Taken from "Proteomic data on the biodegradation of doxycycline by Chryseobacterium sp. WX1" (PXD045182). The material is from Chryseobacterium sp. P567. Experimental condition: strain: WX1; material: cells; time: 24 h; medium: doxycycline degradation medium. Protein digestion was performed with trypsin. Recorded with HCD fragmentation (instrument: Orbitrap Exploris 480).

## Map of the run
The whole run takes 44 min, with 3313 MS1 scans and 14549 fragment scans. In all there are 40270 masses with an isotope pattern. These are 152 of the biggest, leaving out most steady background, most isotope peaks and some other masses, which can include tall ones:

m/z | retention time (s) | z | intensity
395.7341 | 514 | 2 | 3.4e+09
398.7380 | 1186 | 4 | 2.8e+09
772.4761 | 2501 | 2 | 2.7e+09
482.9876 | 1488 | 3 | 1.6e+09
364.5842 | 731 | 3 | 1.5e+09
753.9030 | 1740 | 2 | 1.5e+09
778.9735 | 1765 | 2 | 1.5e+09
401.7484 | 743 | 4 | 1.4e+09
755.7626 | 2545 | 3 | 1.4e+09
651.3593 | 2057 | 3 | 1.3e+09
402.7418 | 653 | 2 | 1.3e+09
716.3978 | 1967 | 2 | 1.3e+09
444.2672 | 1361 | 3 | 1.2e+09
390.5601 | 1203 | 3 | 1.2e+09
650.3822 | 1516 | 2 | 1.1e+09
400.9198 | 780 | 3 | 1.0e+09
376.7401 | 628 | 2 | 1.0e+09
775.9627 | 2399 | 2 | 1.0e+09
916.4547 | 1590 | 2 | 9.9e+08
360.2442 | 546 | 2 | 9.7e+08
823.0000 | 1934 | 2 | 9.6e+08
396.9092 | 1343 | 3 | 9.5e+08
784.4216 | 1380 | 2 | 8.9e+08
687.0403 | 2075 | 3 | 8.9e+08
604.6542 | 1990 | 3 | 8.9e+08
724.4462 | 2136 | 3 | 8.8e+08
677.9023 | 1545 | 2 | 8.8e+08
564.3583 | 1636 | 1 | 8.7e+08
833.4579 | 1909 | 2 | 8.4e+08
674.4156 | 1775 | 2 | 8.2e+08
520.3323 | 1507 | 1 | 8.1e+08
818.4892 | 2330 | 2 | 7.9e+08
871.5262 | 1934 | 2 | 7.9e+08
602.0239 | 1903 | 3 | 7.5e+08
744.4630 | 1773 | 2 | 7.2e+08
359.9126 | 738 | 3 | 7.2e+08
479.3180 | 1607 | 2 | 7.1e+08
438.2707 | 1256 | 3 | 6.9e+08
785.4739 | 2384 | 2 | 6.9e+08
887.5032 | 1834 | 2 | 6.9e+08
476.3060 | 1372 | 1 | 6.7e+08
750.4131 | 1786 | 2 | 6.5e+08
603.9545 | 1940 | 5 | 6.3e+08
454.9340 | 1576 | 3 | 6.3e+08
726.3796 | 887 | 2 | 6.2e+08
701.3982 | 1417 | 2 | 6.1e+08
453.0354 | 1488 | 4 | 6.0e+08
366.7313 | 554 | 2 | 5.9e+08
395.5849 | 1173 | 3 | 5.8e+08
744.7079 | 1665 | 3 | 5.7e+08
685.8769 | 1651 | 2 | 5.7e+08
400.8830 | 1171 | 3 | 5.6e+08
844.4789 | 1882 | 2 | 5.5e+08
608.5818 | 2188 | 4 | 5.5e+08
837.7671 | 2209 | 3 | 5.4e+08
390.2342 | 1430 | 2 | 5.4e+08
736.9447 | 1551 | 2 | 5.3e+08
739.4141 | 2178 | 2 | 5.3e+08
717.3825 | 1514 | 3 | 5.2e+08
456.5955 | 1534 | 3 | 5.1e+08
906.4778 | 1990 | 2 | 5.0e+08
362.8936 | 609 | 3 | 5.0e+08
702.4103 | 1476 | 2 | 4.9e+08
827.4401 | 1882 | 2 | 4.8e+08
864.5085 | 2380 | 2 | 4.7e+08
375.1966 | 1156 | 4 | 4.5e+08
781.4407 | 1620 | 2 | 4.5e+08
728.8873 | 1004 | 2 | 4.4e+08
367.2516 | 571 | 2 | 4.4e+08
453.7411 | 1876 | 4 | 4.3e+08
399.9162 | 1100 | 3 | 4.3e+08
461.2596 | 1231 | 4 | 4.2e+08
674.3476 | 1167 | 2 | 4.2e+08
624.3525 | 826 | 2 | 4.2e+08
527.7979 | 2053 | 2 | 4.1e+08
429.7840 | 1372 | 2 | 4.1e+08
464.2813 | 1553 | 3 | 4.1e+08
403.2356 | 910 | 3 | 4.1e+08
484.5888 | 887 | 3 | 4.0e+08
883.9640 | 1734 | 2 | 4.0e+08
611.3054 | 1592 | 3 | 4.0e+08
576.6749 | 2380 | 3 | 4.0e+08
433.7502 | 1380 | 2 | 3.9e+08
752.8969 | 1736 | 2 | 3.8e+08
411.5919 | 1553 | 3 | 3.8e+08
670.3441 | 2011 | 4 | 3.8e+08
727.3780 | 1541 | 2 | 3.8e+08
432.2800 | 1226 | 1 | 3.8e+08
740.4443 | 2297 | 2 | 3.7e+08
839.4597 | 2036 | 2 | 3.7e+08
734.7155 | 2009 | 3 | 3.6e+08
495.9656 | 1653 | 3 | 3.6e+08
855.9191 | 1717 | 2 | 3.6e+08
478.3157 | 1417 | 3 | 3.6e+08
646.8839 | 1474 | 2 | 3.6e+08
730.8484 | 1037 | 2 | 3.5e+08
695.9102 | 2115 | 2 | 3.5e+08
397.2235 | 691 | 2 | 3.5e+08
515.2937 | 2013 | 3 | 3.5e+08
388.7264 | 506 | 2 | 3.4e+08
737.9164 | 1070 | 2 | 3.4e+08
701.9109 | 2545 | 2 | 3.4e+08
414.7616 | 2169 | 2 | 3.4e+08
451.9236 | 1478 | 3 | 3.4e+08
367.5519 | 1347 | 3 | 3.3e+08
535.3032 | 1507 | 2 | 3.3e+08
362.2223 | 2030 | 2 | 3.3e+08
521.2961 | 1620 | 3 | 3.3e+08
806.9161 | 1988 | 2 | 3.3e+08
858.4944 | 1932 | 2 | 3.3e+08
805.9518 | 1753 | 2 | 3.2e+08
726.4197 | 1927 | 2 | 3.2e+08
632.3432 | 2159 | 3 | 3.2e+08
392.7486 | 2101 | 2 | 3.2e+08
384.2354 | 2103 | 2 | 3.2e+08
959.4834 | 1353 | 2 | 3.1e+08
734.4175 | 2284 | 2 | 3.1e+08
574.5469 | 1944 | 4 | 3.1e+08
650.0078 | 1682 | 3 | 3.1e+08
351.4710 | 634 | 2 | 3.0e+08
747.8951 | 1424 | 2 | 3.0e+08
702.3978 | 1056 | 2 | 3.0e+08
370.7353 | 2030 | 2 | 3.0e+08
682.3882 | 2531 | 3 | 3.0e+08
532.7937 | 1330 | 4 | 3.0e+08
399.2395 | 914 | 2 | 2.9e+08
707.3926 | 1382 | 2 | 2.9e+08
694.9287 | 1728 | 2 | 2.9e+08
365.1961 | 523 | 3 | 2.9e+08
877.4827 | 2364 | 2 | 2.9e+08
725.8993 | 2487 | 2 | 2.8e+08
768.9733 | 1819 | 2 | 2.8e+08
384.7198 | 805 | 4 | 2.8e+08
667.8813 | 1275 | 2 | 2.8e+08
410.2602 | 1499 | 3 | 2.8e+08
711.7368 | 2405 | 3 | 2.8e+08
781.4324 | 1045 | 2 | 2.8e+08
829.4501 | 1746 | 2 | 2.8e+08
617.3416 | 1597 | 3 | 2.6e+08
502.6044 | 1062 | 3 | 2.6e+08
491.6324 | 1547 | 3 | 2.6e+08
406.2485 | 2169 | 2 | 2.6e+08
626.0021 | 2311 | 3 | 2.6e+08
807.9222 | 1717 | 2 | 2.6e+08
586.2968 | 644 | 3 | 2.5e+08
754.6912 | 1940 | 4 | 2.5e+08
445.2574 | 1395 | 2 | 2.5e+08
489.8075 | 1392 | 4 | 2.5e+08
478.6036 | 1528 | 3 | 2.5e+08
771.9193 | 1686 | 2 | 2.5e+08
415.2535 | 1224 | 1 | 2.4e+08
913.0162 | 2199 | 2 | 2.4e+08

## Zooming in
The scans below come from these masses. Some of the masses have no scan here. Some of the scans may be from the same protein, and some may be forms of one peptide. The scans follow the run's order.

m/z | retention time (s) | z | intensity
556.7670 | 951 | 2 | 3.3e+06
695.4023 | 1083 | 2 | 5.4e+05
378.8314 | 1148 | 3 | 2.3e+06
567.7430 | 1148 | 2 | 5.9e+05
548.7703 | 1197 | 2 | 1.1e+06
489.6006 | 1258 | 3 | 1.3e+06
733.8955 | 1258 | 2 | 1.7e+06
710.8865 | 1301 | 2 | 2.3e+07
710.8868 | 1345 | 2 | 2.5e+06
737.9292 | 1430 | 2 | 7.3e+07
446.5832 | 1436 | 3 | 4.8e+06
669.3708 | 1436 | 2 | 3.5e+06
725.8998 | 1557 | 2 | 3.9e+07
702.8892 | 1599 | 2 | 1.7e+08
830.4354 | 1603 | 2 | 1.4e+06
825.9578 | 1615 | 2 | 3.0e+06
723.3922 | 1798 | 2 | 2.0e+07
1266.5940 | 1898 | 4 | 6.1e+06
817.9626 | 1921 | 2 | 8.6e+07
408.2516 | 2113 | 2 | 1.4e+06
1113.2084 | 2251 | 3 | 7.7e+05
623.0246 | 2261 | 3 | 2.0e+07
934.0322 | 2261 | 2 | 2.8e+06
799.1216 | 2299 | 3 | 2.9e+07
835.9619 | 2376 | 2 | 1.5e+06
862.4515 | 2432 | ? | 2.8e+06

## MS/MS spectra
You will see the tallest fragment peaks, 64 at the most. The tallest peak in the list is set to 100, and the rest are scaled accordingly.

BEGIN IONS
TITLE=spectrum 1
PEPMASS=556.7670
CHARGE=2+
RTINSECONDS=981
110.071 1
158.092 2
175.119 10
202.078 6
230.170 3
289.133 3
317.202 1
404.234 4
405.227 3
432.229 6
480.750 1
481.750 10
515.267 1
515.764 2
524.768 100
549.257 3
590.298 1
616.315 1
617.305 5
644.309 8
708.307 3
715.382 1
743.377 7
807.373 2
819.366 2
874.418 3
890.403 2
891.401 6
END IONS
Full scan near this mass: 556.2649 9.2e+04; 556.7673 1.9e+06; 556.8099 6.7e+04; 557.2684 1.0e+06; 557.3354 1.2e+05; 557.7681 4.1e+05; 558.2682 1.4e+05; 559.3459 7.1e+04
Ions assigned:
ion	m/z
y1	175.119
y3	405.227
b1	317.202
b2	432.229
b4	708.307
b5	807.373
y1-NH3	158.092
y2-NH3	289.133
y5-CH4SO	617.305
b3-CH4SO	515.267
b4-CH4SO	644.309
b5-CH4SO	743.377
b6-CH4SO	874.418
a2	404.234
parent-CH4SO²⁺	524.768
tag ion	230.170
Peptide: [+229.1629]-SDM[+15.9949]EVMR
Est. probability: 0.99
Also possible: none

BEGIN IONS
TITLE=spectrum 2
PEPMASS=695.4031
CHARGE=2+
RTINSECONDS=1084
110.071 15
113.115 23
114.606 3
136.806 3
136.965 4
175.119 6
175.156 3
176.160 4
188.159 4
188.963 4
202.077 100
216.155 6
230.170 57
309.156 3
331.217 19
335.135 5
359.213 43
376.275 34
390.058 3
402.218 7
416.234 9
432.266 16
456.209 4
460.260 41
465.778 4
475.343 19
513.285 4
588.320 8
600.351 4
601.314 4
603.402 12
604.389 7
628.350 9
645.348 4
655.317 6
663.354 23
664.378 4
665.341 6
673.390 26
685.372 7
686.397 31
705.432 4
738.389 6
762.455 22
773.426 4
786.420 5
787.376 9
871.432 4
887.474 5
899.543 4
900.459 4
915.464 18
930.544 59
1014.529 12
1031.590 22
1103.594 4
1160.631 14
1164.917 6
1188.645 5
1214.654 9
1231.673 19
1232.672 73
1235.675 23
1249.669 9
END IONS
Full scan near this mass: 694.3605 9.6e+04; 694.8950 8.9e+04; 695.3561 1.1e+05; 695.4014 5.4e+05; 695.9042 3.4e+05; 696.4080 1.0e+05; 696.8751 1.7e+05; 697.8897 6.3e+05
Ions assigned:
ion	m/z
y1	376.275
y2	475.343
y3	604.389
y4	705.432
y5	762.455
y7	930.544
y7²⁺	465.778
y8	1031.590
b1	359.213
b2	460.260
b4	628.350
b5	685.372
b6	786.420
b7	915.464
b8	1014.529
a1	331.217
a2	432.266
a4	600.351
parent-H2O²⁺	686.397
int PAGTE	456.209
tag ion	230.170
Peptide: [+229.1629]-Q[+0.9840]TPAGTEVK[+229.1629]
Est. probability: 0.99
Also possible: none

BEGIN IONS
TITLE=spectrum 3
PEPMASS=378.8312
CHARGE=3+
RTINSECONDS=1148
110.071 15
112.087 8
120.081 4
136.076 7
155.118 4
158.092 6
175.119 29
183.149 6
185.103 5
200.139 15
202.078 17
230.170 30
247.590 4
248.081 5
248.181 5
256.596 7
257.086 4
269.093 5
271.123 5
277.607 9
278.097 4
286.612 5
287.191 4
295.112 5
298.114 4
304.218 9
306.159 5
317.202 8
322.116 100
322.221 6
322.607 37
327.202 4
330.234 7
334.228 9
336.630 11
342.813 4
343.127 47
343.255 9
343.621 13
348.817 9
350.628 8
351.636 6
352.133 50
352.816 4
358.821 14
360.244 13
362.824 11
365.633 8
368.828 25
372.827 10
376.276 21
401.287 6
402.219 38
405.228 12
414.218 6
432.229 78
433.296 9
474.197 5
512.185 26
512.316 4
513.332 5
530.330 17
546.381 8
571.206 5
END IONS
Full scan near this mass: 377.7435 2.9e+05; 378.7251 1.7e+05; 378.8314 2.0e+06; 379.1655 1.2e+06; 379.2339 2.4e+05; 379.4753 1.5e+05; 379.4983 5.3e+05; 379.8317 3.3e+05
Relative to scan 1, the neutral mass is about 21.95 Da heavier. Recurring here: scan 1's b1, b2, y1 and y3.
Ions assigned:
ion	m/z
y1	175.119
y2	306.159
y3	405.228
y4²⁺	286.612
y5²⁺	352.133
b1	317.202
b2	432.229
y1-NH3	158.092
y4-H2O²⁺	277.607
y4-NH3²⁺	278.097
y5-H2O²⁺	343.127
y5-NH3²⁺	343.621
b2-H2O	414.218
parent-H2O³⁺	372.827
Imm-R-NH3	112.087
tag ion	230.170
Peptide: [+229.1629]-SDMEVMR with a calcium ion in place of two protons (+37.947 Da) (unlocalised)
Est. probability: 0.90
Also possible: none

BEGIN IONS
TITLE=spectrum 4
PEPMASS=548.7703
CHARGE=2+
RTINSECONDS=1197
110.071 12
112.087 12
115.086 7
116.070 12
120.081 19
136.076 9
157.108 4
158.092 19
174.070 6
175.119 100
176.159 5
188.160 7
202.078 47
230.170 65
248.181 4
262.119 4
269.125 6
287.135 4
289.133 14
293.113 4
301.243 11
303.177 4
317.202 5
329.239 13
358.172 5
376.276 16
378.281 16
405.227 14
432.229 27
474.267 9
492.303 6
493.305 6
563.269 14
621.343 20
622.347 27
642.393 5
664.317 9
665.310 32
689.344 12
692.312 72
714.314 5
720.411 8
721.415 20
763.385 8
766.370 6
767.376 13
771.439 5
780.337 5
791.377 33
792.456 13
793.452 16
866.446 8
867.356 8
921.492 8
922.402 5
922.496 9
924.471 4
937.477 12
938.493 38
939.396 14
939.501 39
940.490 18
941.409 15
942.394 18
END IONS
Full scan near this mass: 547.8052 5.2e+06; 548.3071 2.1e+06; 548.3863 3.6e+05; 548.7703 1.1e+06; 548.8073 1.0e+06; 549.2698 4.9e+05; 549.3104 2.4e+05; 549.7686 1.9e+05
Against scan 1, the neutral mass is about 15.99 Da lighter. The peaks in common include scan 1's b1, b2, y1 and y3. Moved by the same mass: that scan's b4 to 692.312, b5 to 791.377.
Ions assigned:
ion	m/z
y1	175.119
y3	405.227
y5	665.310
y6	780.337
b1	317.202
b2	432.229
b3	563.269
b4	692.312
b5	791.377
y1-H2O	157.108
y1-NH3	158.092
y2-NH3	289.133
a4	664.317
a5	763.385
Imm-R-NH3	112.087
tag ion	230.170
Peptide: [+229.1629]-SDMEVMR
Est. probability: 0.98
Also possible: none

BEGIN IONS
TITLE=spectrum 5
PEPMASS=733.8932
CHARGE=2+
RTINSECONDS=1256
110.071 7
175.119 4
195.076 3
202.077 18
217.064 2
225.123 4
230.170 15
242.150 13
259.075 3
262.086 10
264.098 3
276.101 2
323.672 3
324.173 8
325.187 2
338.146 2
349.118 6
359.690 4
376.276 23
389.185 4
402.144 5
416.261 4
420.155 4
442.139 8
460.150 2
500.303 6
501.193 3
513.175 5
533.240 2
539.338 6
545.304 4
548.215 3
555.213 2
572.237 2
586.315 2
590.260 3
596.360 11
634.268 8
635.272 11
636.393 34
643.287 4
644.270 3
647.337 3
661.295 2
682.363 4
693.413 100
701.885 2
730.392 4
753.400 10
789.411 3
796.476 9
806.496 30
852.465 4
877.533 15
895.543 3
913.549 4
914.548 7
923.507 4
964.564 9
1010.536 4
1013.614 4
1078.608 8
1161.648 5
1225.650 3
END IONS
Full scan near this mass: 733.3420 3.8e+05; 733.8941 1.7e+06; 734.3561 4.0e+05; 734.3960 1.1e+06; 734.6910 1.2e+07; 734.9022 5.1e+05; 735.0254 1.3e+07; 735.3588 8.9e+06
Ions assigned:
ion	m/z
y1	376.276
y2	539.338
y3	636.393
y4	693.413
y5	806.496
y6	877.533
y7	964.564
y8	1078.608
y9	1225.650
b2	242.150
b3	389.185
b5	590.260
b6	661.295
y9-CH4SO	1161.648
b2-NH3	225.123
b3-CH4SO	325.187
b6-H2O	643.287
b6-NH3	644.270
int M[+15.9949]N	262.086
int QM[+15.9949]	276.101
int M[+15.9949]NS	349.118
int M[+15.9949]NSA	420.155
tag ion	230.170
Peptide: IQM[+15.9949]NSAIGPYK[+229.1629]
Est. probability: 0.90
Also possible: none

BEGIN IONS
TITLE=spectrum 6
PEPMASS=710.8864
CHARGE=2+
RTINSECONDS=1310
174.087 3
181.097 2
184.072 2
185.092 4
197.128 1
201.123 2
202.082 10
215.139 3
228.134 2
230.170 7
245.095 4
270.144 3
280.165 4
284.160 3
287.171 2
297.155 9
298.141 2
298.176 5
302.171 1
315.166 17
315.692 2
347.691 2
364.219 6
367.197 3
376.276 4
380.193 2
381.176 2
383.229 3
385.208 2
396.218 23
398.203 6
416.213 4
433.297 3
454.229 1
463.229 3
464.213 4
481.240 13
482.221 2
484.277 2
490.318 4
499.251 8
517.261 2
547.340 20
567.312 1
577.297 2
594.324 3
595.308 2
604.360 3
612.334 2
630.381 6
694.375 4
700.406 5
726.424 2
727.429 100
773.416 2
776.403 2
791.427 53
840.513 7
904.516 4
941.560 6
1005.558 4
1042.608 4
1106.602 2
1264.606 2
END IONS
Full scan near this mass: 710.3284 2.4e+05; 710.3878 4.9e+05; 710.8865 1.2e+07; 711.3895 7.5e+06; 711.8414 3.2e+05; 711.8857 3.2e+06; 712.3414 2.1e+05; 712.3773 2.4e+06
Ions assigned:
ion	m/z
y1	376.276
y2	433.297
y3	490.318
y4	547.340
y5	694.375
y6	791.427
y6²⁺	396.218
y7	904.516
y8	1005.558
y9	1106.602
b2	202.082
b3	315.166
b4	416.213
b5	517.261
y5-CH4SO	630.381
y6-CH4SO	727.429
y6-CH4SO²⁺	364.219
y7-CH4SO	840.513
y8-CH4SO	941.560
y9-CH4SO	1042.608
b2-H2O	184.072
b3-H2O	297.155
b3-NH3	298.141
b4-H2O	398.203
b5-H2O	499.251
b6-H2O	612.334
a2	174.087
a3	287.171
int LT-H2O	197.128
int SL	201.123
int LT	215.139
int PM[+15.9949]	245.095
int SLT-H2O	284.160
int SLT	302.171
tag ion	230.170
Peptide: NSLTTLPM[+15.9949]GGGK[+229.1629]
Est. probability: 0.99
Also possible: none

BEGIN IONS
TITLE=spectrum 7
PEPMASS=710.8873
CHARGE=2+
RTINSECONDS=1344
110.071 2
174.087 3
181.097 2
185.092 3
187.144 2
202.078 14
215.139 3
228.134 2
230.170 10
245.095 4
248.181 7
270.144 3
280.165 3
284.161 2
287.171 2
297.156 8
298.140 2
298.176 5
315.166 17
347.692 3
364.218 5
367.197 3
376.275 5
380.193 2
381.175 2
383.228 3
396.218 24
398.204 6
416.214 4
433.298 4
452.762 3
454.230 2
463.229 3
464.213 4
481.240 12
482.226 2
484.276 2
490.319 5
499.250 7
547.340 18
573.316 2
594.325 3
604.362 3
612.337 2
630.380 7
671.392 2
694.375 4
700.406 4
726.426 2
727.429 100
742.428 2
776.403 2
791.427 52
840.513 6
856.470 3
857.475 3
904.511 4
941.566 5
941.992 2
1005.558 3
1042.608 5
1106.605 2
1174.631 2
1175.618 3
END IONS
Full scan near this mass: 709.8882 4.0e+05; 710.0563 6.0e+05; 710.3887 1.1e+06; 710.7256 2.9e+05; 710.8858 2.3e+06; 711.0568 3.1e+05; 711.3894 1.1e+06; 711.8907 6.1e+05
Same precursor as scan 6. The peaks in common include that scan's y3, y4, y5, y6, y6²⁺, y7, y8 and y9.
Ions assigned:
ion	m/z
y1	376.275
y2	433.298
y3	490.319
y4	547.340
y5	694.375
y6	791.427
y6²⁺	396.218
y7	904.511
y7²⁺	452.762
y8	1005.558
y9	1106.605
b3	315.166
b4	416.214
y5-CH4SO	630.380
y6-CH4SO	727.429
y6-CH4SO²⁺	364.218
y7-CH4SO	840.513
y8-CH4SO	941.566
y9-CH4SO	1042.608
b3-H2O	297.156
b3-NH3	298.140
b4-H2O	398.204
b5-H2O	499.250
b6-H2O	612.337
a2	174.087
a3	287.171
int LT-CO	187.144
int LT	215.139
int PM[+15.9949]	245.095
tag ion	230.170
Peptide: NSLTTLPM[+15.9949]GGGK[+229.1629]
Est. probability: 0.99
Also possible: none

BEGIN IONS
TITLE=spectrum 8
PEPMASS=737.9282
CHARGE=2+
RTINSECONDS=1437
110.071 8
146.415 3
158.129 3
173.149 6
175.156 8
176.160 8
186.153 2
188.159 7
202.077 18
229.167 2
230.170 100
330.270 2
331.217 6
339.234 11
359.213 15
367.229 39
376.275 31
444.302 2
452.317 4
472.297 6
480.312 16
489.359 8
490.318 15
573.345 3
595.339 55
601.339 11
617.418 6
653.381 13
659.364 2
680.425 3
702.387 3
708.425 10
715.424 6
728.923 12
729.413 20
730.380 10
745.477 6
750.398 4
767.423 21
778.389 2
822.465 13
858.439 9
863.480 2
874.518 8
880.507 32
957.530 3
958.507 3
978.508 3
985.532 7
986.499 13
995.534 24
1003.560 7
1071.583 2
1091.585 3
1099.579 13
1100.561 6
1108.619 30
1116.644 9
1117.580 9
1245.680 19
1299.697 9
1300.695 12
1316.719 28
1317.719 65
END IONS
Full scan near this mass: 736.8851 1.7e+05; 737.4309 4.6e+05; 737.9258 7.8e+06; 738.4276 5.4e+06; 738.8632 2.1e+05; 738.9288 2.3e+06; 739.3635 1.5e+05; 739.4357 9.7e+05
Ions assigned:
ion	m/z
y1	376.275
y2	489.359
y3	617.418
y4	745.477
y5	874.518
y6	1003.560
y7	1116.644
b1	359.213
b2	472.297
b3	601.339
b4	730.380
b5	858.439
b6	986.499
b7	1099.579
a1	331.217
a2	444.302
a3	573.345
a4	702.387
a6	958.507
a7	1071.583
parent-H2O²⁺	728.923
parent-NH3²⁺	729.413
tag ion	230.170
Peptide: [+229.1629]-ELEEQQLK[+229.1629]
Est. probability: 0.98
Also possible: none

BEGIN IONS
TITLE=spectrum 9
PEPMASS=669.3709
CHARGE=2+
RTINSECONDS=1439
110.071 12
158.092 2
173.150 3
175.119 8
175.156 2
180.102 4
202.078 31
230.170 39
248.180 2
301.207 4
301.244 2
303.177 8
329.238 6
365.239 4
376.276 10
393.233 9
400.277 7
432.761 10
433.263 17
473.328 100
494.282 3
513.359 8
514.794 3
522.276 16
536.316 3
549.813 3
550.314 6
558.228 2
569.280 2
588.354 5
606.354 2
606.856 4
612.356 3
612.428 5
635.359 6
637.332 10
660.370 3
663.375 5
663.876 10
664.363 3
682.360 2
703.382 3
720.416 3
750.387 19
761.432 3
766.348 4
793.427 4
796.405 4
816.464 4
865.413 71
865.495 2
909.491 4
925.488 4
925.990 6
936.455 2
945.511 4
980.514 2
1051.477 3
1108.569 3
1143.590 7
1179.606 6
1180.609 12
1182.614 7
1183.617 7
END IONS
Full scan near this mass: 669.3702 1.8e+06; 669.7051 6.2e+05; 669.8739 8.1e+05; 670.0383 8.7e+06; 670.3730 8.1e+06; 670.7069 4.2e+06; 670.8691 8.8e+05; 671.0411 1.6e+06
Ions assigned:
ion	m/z
y1	376.276
y2	473.328
y3	588.354
y4	703.382
y5	816.464
y6	945.511
b1	393.233
b2	522.276
b3	635.359
b4	750.387
b5	865.413
a1	365.239
a2	494.282
parent-H2O²⁺	660.370
tag ion	230.170
Peptide: [+229.1629]-YEIDDPK[+229.1629]
Est. probability: 0.90
Also possible: none
Probable second peptide in the scan: [+229.1629]-K[+229.1629]YDYALNLHEQR (3+), giving y1 175.119, y2 303.177, y4 569.280, y5 682.360, y6 796.405, y7 909.491, y9 1143.590

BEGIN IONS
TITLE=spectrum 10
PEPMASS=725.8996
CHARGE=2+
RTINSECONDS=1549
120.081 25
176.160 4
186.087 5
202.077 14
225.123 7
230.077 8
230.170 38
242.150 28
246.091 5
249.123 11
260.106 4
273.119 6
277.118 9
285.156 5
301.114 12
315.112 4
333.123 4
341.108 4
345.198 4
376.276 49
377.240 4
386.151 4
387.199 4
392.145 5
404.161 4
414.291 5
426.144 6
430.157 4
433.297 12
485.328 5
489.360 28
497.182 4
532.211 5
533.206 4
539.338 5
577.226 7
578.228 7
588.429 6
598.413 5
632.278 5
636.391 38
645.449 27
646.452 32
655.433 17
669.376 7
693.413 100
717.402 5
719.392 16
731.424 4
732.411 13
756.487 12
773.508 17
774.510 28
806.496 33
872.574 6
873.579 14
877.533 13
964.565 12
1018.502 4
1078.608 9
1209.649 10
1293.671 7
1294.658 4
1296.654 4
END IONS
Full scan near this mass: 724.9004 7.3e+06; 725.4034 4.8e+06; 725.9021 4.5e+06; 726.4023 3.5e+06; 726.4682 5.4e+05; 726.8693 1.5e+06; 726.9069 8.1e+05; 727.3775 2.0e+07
Relative to scan 5, the neutral mass is about 15.99 Da lighter. Recurring here: scan 5's y1, y2, y3, y4, y5, y6, y7 and y8. Shifted by that mass: scan 5's y9 to 1209.649.
Ions assigned:
ion	m/z
y1	376.276
y2	539.338
y3	636.391
y4	693.413
y5	806.496
y6	877.533
y7	964.565
y8	1078.608
y9	1209.649
b2	242.150
b2-NH3	225.123
a3	345.198
int NSA	273.119
int MNS-H2O	315.112
int MNS	333.123
int MNSA	404.161
tag ion	230.170
Peptide: IQMNSAIGPYK[+229.1629]
Est. probability: 0.99
Also possible: none

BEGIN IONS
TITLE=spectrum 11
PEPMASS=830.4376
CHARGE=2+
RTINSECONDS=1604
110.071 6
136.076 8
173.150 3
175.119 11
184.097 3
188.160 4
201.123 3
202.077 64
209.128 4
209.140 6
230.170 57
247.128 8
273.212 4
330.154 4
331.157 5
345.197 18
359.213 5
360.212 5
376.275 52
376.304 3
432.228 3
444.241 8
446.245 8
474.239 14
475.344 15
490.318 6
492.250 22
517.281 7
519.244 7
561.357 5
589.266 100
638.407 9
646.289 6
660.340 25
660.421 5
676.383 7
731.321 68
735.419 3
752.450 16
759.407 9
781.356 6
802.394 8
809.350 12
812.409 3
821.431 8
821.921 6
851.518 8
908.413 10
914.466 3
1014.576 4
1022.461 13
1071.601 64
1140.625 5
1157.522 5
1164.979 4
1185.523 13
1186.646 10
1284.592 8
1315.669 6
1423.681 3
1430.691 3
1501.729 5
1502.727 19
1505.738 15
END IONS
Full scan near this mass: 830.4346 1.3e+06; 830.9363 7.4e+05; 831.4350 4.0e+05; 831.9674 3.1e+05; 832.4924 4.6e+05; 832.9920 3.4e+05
Ions assigned:
ion	m/z
y1	376.275
y2	475.344
y3	638.407
y4	752.450
y5	851.518
y6	1014.576
y7	1071.601
y9	1315.669
b1	345.197
b2	474.239
b3	589.266
b4	646.289
b5	809.350
b6	908.413
b7	1022.461
b8	1185.523
b9	1284.592
y4-NH3	735.419
a2	446.245
a5	781.356
a8	1157.522
parent-H2O²⁺	821.431
parent-NH3²⁺	821.921
Imm-Y	136.076
tag ion	230.170
Peptide: [+229.1629]-DEDGYVNYVK[+229.1629]
Est. probability: 0.99
Also possible: none

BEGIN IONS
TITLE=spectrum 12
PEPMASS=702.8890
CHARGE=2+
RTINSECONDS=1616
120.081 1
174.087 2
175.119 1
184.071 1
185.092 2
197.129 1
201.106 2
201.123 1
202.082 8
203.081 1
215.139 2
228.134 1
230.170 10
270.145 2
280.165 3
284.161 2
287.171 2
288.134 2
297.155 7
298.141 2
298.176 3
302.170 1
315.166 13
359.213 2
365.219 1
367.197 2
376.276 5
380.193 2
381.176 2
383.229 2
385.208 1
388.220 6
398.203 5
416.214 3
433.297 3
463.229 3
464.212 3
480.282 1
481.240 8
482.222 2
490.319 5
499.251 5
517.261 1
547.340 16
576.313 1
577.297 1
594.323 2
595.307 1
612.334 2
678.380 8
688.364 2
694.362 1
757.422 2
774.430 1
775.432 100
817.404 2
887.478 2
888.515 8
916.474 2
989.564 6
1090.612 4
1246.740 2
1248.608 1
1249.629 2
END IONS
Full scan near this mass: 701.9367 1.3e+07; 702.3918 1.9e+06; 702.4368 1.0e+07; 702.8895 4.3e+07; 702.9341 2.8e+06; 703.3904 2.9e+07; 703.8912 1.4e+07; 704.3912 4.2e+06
Compared with scan 6, the neutral mass is about 15.99 Da lighter. Shared peaks include scan 6's b2, b3, b4, b5, y1, y2, y3 and y4. Shifted by that mass, divided by the ion's charge: scan 6's y5 to 678.380, y6 to 775.432, y6²⁺ to 388.220, y7 to 888.515, y8 to 989.564.
Ions assigned:
ion	m/z
y1	376.276
y2	433.297
y3	490.319
y4	547.340
y5	678.380
y6	775.432
y6²⁺	388.220
y7	888.515
y8	989.564
y9	1090.612
b2	202.082
b3	315.166
b4	416.214
b5	517.261
b2-H2O	184.071
b3-H2O	297.155
b3-NH3	298.141
b4-H2O	398.203
b5-H2O	499.251
b6-H2O	612.334
a2	174.087
a3	287.171
int LT-H2O	197.129
int SL	201.123
int LT	215.139
int SLT-H2O	284.161
int SLT	302.170
tag ion	230.170
Peptide: NSLTTLPMGGGK[+229.1629]
Est. probability: 0.99
Also possible: none

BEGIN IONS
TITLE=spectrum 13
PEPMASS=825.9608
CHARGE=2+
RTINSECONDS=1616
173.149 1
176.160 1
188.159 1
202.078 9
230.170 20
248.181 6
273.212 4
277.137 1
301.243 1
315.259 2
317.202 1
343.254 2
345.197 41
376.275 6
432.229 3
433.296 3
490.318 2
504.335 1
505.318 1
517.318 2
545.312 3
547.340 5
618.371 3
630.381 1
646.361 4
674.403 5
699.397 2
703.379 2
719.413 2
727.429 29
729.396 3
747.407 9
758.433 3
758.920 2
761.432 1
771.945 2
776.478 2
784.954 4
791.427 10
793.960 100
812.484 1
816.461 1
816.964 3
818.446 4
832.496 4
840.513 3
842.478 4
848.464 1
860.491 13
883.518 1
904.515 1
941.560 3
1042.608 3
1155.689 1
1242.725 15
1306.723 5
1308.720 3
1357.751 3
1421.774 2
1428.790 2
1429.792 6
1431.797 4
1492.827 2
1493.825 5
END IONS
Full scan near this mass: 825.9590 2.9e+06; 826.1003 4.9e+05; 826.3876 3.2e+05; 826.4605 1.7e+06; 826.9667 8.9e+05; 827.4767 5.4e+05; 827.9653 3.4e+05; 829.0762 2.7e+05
Relative to scan 7, the neutral mass is about 230.15 Da heavier. Shared peaks include that scan's y1, y2, y3, y4, y6 and y7. Moved by the same mass: scan 7's b3 to 545.312, b4 to 646.361.
Ions assigned:
ion	m/z
y1	376.275
y2	433.296
y3	490.318
y4	547.340
y6	791.427
y7	904.515
y11	1306.723
b1	345.197
b2	432.229
b3	545.312
b4	646.361
b5	747.407
b6	860.491
y5-CH4SO	630.381
y6-CH4SO	727.429
y7-CH4SO	840.513
y8-CH4SO	941.560
y9-CH4SO	1042.608
y10-CH4SO	1155.689
y11-CH4SO	1242.725
b5-H2O	729.396
b6-H2O	842.478
a1	317.202
a3	517.318
a5	719.413
a6	832.496
parent-CH4SO²⁺	793.960
tag ion	230.170
Peptide: [+229.1629]-N[+0.9840]SLTTLPM[+15.9949]GGGK[+229.1629]
Est. probability: 0.95
Also possible: none

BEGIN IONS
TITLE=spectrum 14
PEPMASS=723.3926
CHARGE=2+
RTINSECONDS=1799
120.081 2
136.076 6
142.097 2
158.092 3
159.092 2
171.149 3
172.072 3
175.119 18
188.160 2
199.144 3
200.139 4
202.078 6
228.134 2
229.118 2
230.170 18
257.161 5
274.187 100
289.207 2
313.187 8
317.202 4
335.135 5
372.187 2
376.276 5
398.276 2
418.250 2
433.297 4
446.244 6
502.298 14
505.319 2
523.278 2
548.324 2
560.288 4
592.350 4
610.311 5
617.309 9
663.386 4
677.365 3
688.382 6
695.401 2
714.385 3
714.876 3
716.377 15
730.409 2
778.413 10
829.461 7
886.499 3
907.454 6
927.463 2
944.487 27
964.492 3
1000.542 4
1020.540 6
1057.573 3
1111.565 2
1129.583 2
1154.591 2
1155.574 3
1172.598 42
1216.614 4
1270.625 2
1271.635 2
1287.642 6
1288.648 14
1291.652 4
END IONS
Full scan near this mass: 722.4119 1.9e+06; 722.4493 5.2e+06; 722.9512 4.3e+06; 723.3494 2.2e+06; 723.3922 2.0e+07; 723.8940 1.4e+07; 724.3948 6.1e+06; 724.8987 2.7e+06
Ions assigned:
ion	m/z
y1	175.119
y2	274.187
y4	502.298
y6	730.409
y8	886.499
y9	1000.542
y10	1129.583
b1	317.202
b2	446.244
b3	560.288
b4	617.309
b5	716.377
b6	829.461
b7	944.487
b8	1057.573
b9	1172.598
y1-NH3	158.092
y2-NH3	257.161
y3-NH3	372.187
y10-H2O	1111.565
b7-NH3	927.463
b9-H2O	1154.591
b9-NH3	1155.574
a1	289.207
a2	418.250
a5	688.382
parent-H2O²⁺	714.385
parent-NH3²⁺	714.876
int NG	172.072
int LD	229.118
tag ion	230.170
Peptide: [+229.1629]-SENGVLDLDVR
Est. probability: 0.99
Also possible: none

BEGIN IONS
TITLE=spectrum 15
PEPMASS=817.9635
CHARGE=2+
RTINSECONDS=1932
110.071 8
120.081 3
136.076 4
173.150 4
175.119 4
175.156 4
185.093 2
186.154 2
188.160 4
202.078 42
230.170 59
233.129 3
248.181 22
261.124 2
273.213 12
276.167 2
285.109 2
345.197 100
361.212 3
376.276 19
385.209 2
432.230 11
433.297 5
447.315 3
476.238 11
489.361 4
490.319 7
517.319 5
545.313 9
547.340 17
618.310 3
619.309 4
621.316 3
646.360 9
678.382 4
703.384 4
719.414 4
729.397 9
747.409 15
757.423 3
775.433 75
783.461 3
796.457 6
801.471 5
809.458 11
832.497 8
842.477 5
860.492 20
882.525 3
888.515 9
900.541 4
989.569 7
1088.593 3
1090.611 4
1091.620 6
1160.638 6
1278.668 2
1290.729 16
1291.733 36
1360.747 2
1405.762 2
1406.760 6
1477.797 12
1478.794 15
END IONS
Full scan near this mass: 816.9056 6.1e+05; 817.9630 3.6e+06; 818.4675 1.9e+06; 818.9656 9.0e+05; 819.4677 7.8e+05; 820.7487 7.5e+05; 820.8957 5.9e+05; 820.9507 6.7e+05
Against scan 13, this peptide measures about 15.99 Da lighter. Recurring here: that scan's b3, b4, b5, b6, y1, y2, y3 and y4. Moved by the same mass: that scan's y6 to 775.433, y7 to 888.515, y11 to 1290.729.
Ions assigned:
ion	m/z
y1	376.276
y2	433.297
y3	490.319
y4	547.340
y5	678.382
y6	775.433
y7	888.515
y8	989.569
y9	1090.611
y11	1290.729
b1	345.197
b2	432.230
b3	545.313
b4	646.360
b5	747.409
b6	860.492
b8	1088.593
b5-H2O	729.397
b6-H2O	842.477
a3	517.319
a5	719.414
a6	832.497
tag ion	230.170
Peptide: [+229.1629]-N[+0.9840]SLTTLPMGGGK[+229.1629]
Est. probability: 0.99
Also possible: none

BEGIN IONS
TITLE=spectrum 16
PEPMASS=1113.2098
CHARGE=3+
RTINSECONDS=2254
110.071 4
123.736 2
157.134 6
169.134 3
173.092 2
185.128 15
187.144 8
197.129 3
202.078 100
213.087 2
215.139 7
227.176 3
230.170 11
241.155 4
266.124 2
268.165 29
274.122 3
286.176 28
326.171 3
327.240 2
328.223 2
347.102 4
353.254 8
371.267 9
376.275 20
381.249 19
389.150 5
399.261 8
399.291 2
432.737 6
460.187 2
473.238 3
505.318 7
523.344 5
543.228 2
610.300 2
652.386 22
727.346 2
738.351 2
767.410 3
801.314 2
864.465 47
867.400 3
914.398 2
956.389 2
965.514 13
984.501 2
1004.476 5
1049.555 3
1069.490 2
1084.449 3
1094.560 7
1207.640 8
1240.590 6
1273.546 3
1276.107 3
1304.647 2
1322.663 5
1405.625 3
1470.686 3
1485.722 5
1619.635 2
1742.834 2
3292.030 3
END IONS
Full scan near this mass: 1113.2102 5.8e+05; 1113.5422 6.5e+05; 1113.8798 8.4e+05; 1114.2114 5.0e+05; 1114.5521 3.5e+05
Ions assigned:
ion	m/z
y1	376.275
y2	505.318
y3	652.386
y4	767.410
y5	864.465
y5²⁺	432.737
y6	965.514
y7	1094.560
y8	1207.640
y9	1322.663
y10	1485.722
y12	1742.834
y14²⁺	1004.476
y18²⁺	1240.590
y19²⁺	1276.107
b2	185.128
b3	286.176
b4	399.261
y9-H2O	1304.647
y15-NH3²⁺	1069.490
b3-H2O	268.165
b4-H2O	381.249
a2	157.134
a4	371.267
int PV-CO	169.134
int AT	173.092
int TI-CO	187.144
int PV	197.129
int PD	213.087
int TI	215.139
int II	227.176
int HQ	266.124
int IC[+57.0215]	274.122
int PVE	326.171
int TII	328.223
int C[+57.0215]DA	347.102
int IC[+57.0215]D	389.150
int IC[+57.0215]DA	460.187
int PVEF	473.238
int PVEFH	610.300
int PVEFHQ	738.351
Imm-H	110.071
tag ion	230.170
Peptide: LATIIC[+57.0215]DAPVEFHQEQYDLETPDFEK[+229.1629]
Est. probability: 0.99
Also possible: none

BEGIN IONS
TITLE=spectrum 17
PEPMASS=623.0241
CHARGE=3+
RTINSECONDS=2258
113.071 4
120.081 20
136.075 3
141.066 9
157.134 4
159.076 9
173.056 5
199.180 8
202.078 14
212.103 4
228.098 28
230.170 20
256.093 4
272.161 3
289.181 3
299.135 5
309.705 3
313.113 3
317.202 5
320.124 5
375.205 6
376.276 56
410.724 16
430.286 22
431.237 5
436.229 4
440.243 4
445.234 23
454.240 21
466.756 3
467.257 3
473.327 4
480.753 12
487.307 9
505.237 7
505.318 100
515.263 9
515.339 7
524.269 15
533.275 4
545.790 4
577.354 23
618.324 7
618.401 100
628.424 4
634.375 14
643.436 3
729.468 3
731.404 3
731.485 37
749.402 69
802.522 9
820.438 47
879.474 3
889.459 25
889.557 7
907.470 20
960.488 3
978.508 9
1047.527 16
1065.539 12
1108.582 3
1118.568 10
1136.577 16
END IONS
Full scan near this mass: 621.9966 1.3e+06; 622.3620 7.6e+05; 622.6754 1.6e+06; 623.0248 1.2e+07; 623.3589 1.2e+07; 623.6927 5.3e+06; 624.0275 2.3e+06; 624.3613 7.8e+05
Ions assigned:
ion	m/z
y1	376.276
y2	505.318
y3	618.401
y3²⁺	309.705
y4	731.485
y5	802.522
y6	889.557
b1	317.202
b2	430.286
b3	577.354
b4	634.375
b5	749.402
b6	820.438
b7	907.470
b8	978.508
b9	1065.539
b10	1136.577
y2-H2O	487.307
b7-H2O	889.459
b9-H2O	1047.527
b10-H2O	1118.568
a7	879.474
a10	1108.582
int AS-H2O	141.066
int AS	159.076
int GD	173.056
int SAI	272.161
int FGD	320.124
Imm-F	120.081
tag ion	230.170
Peptide: [+229.1629]-SIFGDASASAIIEK[+229.1629]
Est. probability: 0.99
Also possible: none

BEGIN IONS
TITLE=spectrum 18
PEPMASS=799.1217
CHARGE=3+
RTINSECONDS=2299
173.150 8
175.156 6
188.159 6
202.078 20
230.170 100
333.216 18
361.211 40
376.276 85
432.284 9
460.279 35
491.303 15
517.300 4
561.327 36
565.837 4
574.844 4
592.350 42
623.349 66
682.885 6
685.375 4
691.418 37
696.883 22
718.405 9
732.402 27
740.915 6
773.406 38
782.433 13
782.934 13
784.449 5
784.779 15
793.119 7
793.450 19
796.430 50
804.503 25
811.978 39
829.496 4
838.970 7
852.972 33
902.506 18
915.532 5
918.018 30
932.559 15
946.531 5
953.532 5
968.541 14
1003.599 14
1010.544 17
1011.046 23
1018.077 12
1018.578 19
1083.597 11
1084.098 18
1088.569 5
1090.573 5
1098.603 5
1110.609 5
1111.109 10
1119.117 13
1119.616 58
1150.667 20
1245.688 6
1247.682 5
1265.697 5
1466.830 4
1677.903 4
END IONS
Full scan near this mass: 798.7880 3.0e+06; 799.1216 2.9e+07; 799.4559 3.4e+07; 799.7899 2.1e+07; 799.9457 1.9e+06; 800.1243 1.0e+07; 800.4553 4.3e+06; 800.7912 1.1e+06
Ions assigned:
ion	m/z
y1	376.276
y2	491.303
y3	592.350
y4	691.418
y5	804.503
y6	932.559
y7	1003.599
y8	1150.667
y9	1265.697
y10²⁺	811.978
y12²⁺	918.018
y13²⁺	968.541
y14²⁺	1018.077
b1	361.211
b2	460.279
b3	561.327
b5	773.406
b6²⁺	565.837
b7	1245.688
b7²⁺	623.349
b8²⁺	696.883
b9²⁺	732.402
b10²⁺	796.430
b11²⁺	852.972
b12²⁺	902.506
b14²⁺	1010.544
y6-NH3	915.532
y9-H2O	1247.682
a1	333.216
a2	432.284
parent-H2O³⁺	793.119
parent-NH3³⁺	793.450
int PDK[+229.1629]D	685.375
tag ion	230.170
b14²⁺+i	1011.046
y14²⁺+i	1018.578
Peptide: [+229.1629]-MVTPDK[+229.1629]DFAQLVTDK[+229.1629]
Est. probability: 0.99
Also possible: none

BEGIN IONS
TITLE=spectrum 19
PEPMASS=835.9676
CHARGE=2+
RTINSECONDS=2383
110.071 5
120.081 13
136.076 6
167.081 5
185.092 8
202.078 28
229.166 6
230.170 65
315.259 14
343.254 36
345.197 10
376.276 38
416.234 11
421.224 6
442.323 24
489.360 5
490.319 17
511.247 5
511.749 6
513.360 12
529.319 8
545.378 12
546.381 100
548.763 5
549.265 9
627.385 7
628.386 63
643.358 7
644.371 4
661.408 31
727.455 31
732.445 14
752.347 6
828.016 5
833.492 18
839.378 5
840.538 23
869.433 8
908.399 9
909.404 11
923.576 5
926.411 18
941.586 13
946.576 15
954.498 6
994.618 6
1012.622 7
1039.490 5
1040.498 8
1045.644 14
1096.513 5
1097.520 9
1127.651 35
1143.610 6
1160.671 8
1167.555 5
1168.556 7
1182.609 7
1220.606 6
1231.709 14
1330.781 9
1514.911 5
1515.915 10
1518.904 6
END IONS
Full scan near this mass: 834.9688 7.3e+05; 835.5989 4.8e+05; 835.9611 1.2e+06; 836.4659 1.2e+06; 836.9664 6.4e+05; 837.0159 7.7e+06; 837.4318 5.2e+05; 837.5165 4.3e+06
Ions assigned:
ion	m/z
y1	376.276
y2	490.319
b1	345.197
b2	416.234
b3	529.319
b4	643.358
Imm-F	120.081
Imm-Y	136.076
tag ion	230.170
Peptide: [+229.1629]-DAINYFLDNK[+229.1629]
Est. probability: 0.55
Also possible: none

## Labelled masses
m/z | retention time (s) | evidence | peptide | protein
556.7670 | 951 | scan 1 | [+229.1629]-SDM[+15.9949]EVMR | Glutamate dehydrogenase (A0A411DRP5)
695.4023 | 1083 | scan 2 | [+229.1629]-Q[+0.9840]TPAGTEVK[+229.1629] | polA
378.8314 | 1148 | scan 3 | [+229.1629]-SDMEVMR + a calcium ion in place of two protons (+37.947 Da) (site open) | Glutamate dehydrogenase (A0A411DRP5)
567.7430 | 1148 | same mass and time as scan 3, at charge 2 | [+229.1629]-SDMEVMR, carrying a calcium ion in place of two protons (+37.947 Da) at an undetermined site | Glutamate dehydrogenase (A0A411DRP5)
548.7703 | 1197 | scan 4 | [+229.1629]-SDMEVMR | Glutamate dehydrogenase (A0A411DRP5)
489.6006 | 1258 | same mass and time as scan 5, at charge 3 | IQM[+15.9949]NSAIGPYK[+229.1629] | Glutamate dehydrogenase (A0A411DRP5)
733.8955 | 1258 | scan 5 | IQM[+15.9949]NSAIGPYK[+229.1629] | Glutamate dehydrogenase (A0A411DRP5)
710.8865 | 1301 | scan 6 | NSLTTLPM[+15.9949]GGGK[+229.1629] | Glutamate dehydrogenase (A0A411DRP5)
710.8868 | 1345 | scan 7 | NSLTTLPM[+15.9949]GGGK[+229.1629] | Glutamate dehydrogenase (A0A411DRP5)
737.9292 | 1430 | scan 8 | [+229.1629]-ELEEQQLK[+229.1629] | a variant or close relative of polA
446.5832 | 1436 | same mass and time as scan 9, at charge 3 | [+229.1629]-YEIDDPK[+229.1629] | polA
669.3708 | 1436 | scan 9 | [+229.1629]-YEIDDPK[+229.1629] | polA
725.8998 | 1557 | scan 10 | IQMNSAIGPYK[+229.1629] | Glutamate dehydrogenase (A0A411DRP5)
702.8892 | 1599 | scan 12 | NSLTTLPMGGGK[+229.1629] | Glutamate dehydrogenase (A0A411DRP5)
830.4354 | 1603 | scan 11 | [+229.1629]-DEDGYVNYVK[+229.1629] | Glutamate dehydrogenase (A0A411DRP5)
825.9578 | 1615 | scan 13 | [+229.1629]-N[+0.9840]SLTTLPM[+15.9949]GGGK[+229.1629] | Glutamate dehydrogenase (A0A411DRP5)
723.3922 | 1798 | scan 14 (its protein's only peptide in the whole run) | [+229.1629]-SENGVLDLDVR | Organic hydroperoxide resistance protein (A0A411DLW9) (rests on one peptide)
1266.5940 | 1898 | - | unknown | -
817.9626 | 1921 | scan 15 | [+229.1629]-N[+0.9840]SLTTLPMGGGK[+229.1629] | Glutamate dehydrogenase (A0A411DRP5)
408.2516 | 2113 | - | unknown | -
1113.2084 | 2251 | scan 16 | LATIIC[+57.0215]DAPVEFHQEQYDLETPDFEK[+229.1629] | polA
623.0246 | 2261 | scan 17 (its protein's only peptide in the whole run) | [+229.1629]-SIFGDASASAIIEK[+229.1629] | Ketoacyl-ACP synthase III (A0A411DR63) (rests on one peptide)
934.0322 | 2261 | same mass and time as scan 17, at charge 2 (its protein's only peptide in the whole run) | [+229.1629]-SIFGDASASAIIEK[+229.1629] | Ketoacyl-ACP synthase III (A0A411DR63) (rests on one peptide)
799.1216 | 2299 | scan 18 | [+229.1629]-MVTPDK[+229.1629]DFAQLVTDK[+229.1629] | polA
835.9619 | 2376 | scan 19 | [+229.1629]-DAINYFLDNK[+229.1629] (uncertain) | Glutamate dehydrogenase (A0A411DRP5), if the peptide is right
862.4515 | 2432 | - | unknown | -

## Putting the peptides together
- Scans 1, 3, 4, 5, 6, 7, 10, 11, 12, 13 and 15: 4 peptides of Glutamate dehydrogenase (EU348_18330, A0A411DRP5, Chryseobacterium indologenes). These scans cover residues 85-95, 120-131, 142-148 and 423-432 of its 452 residues. Scan 19 may belong here too.
- Scans 2, 8, 9, 16 and 18: 5 peptides of DNA polymerase I (polA, A0A411DN72, Chryseobacterium indologenes) or of its close relatives.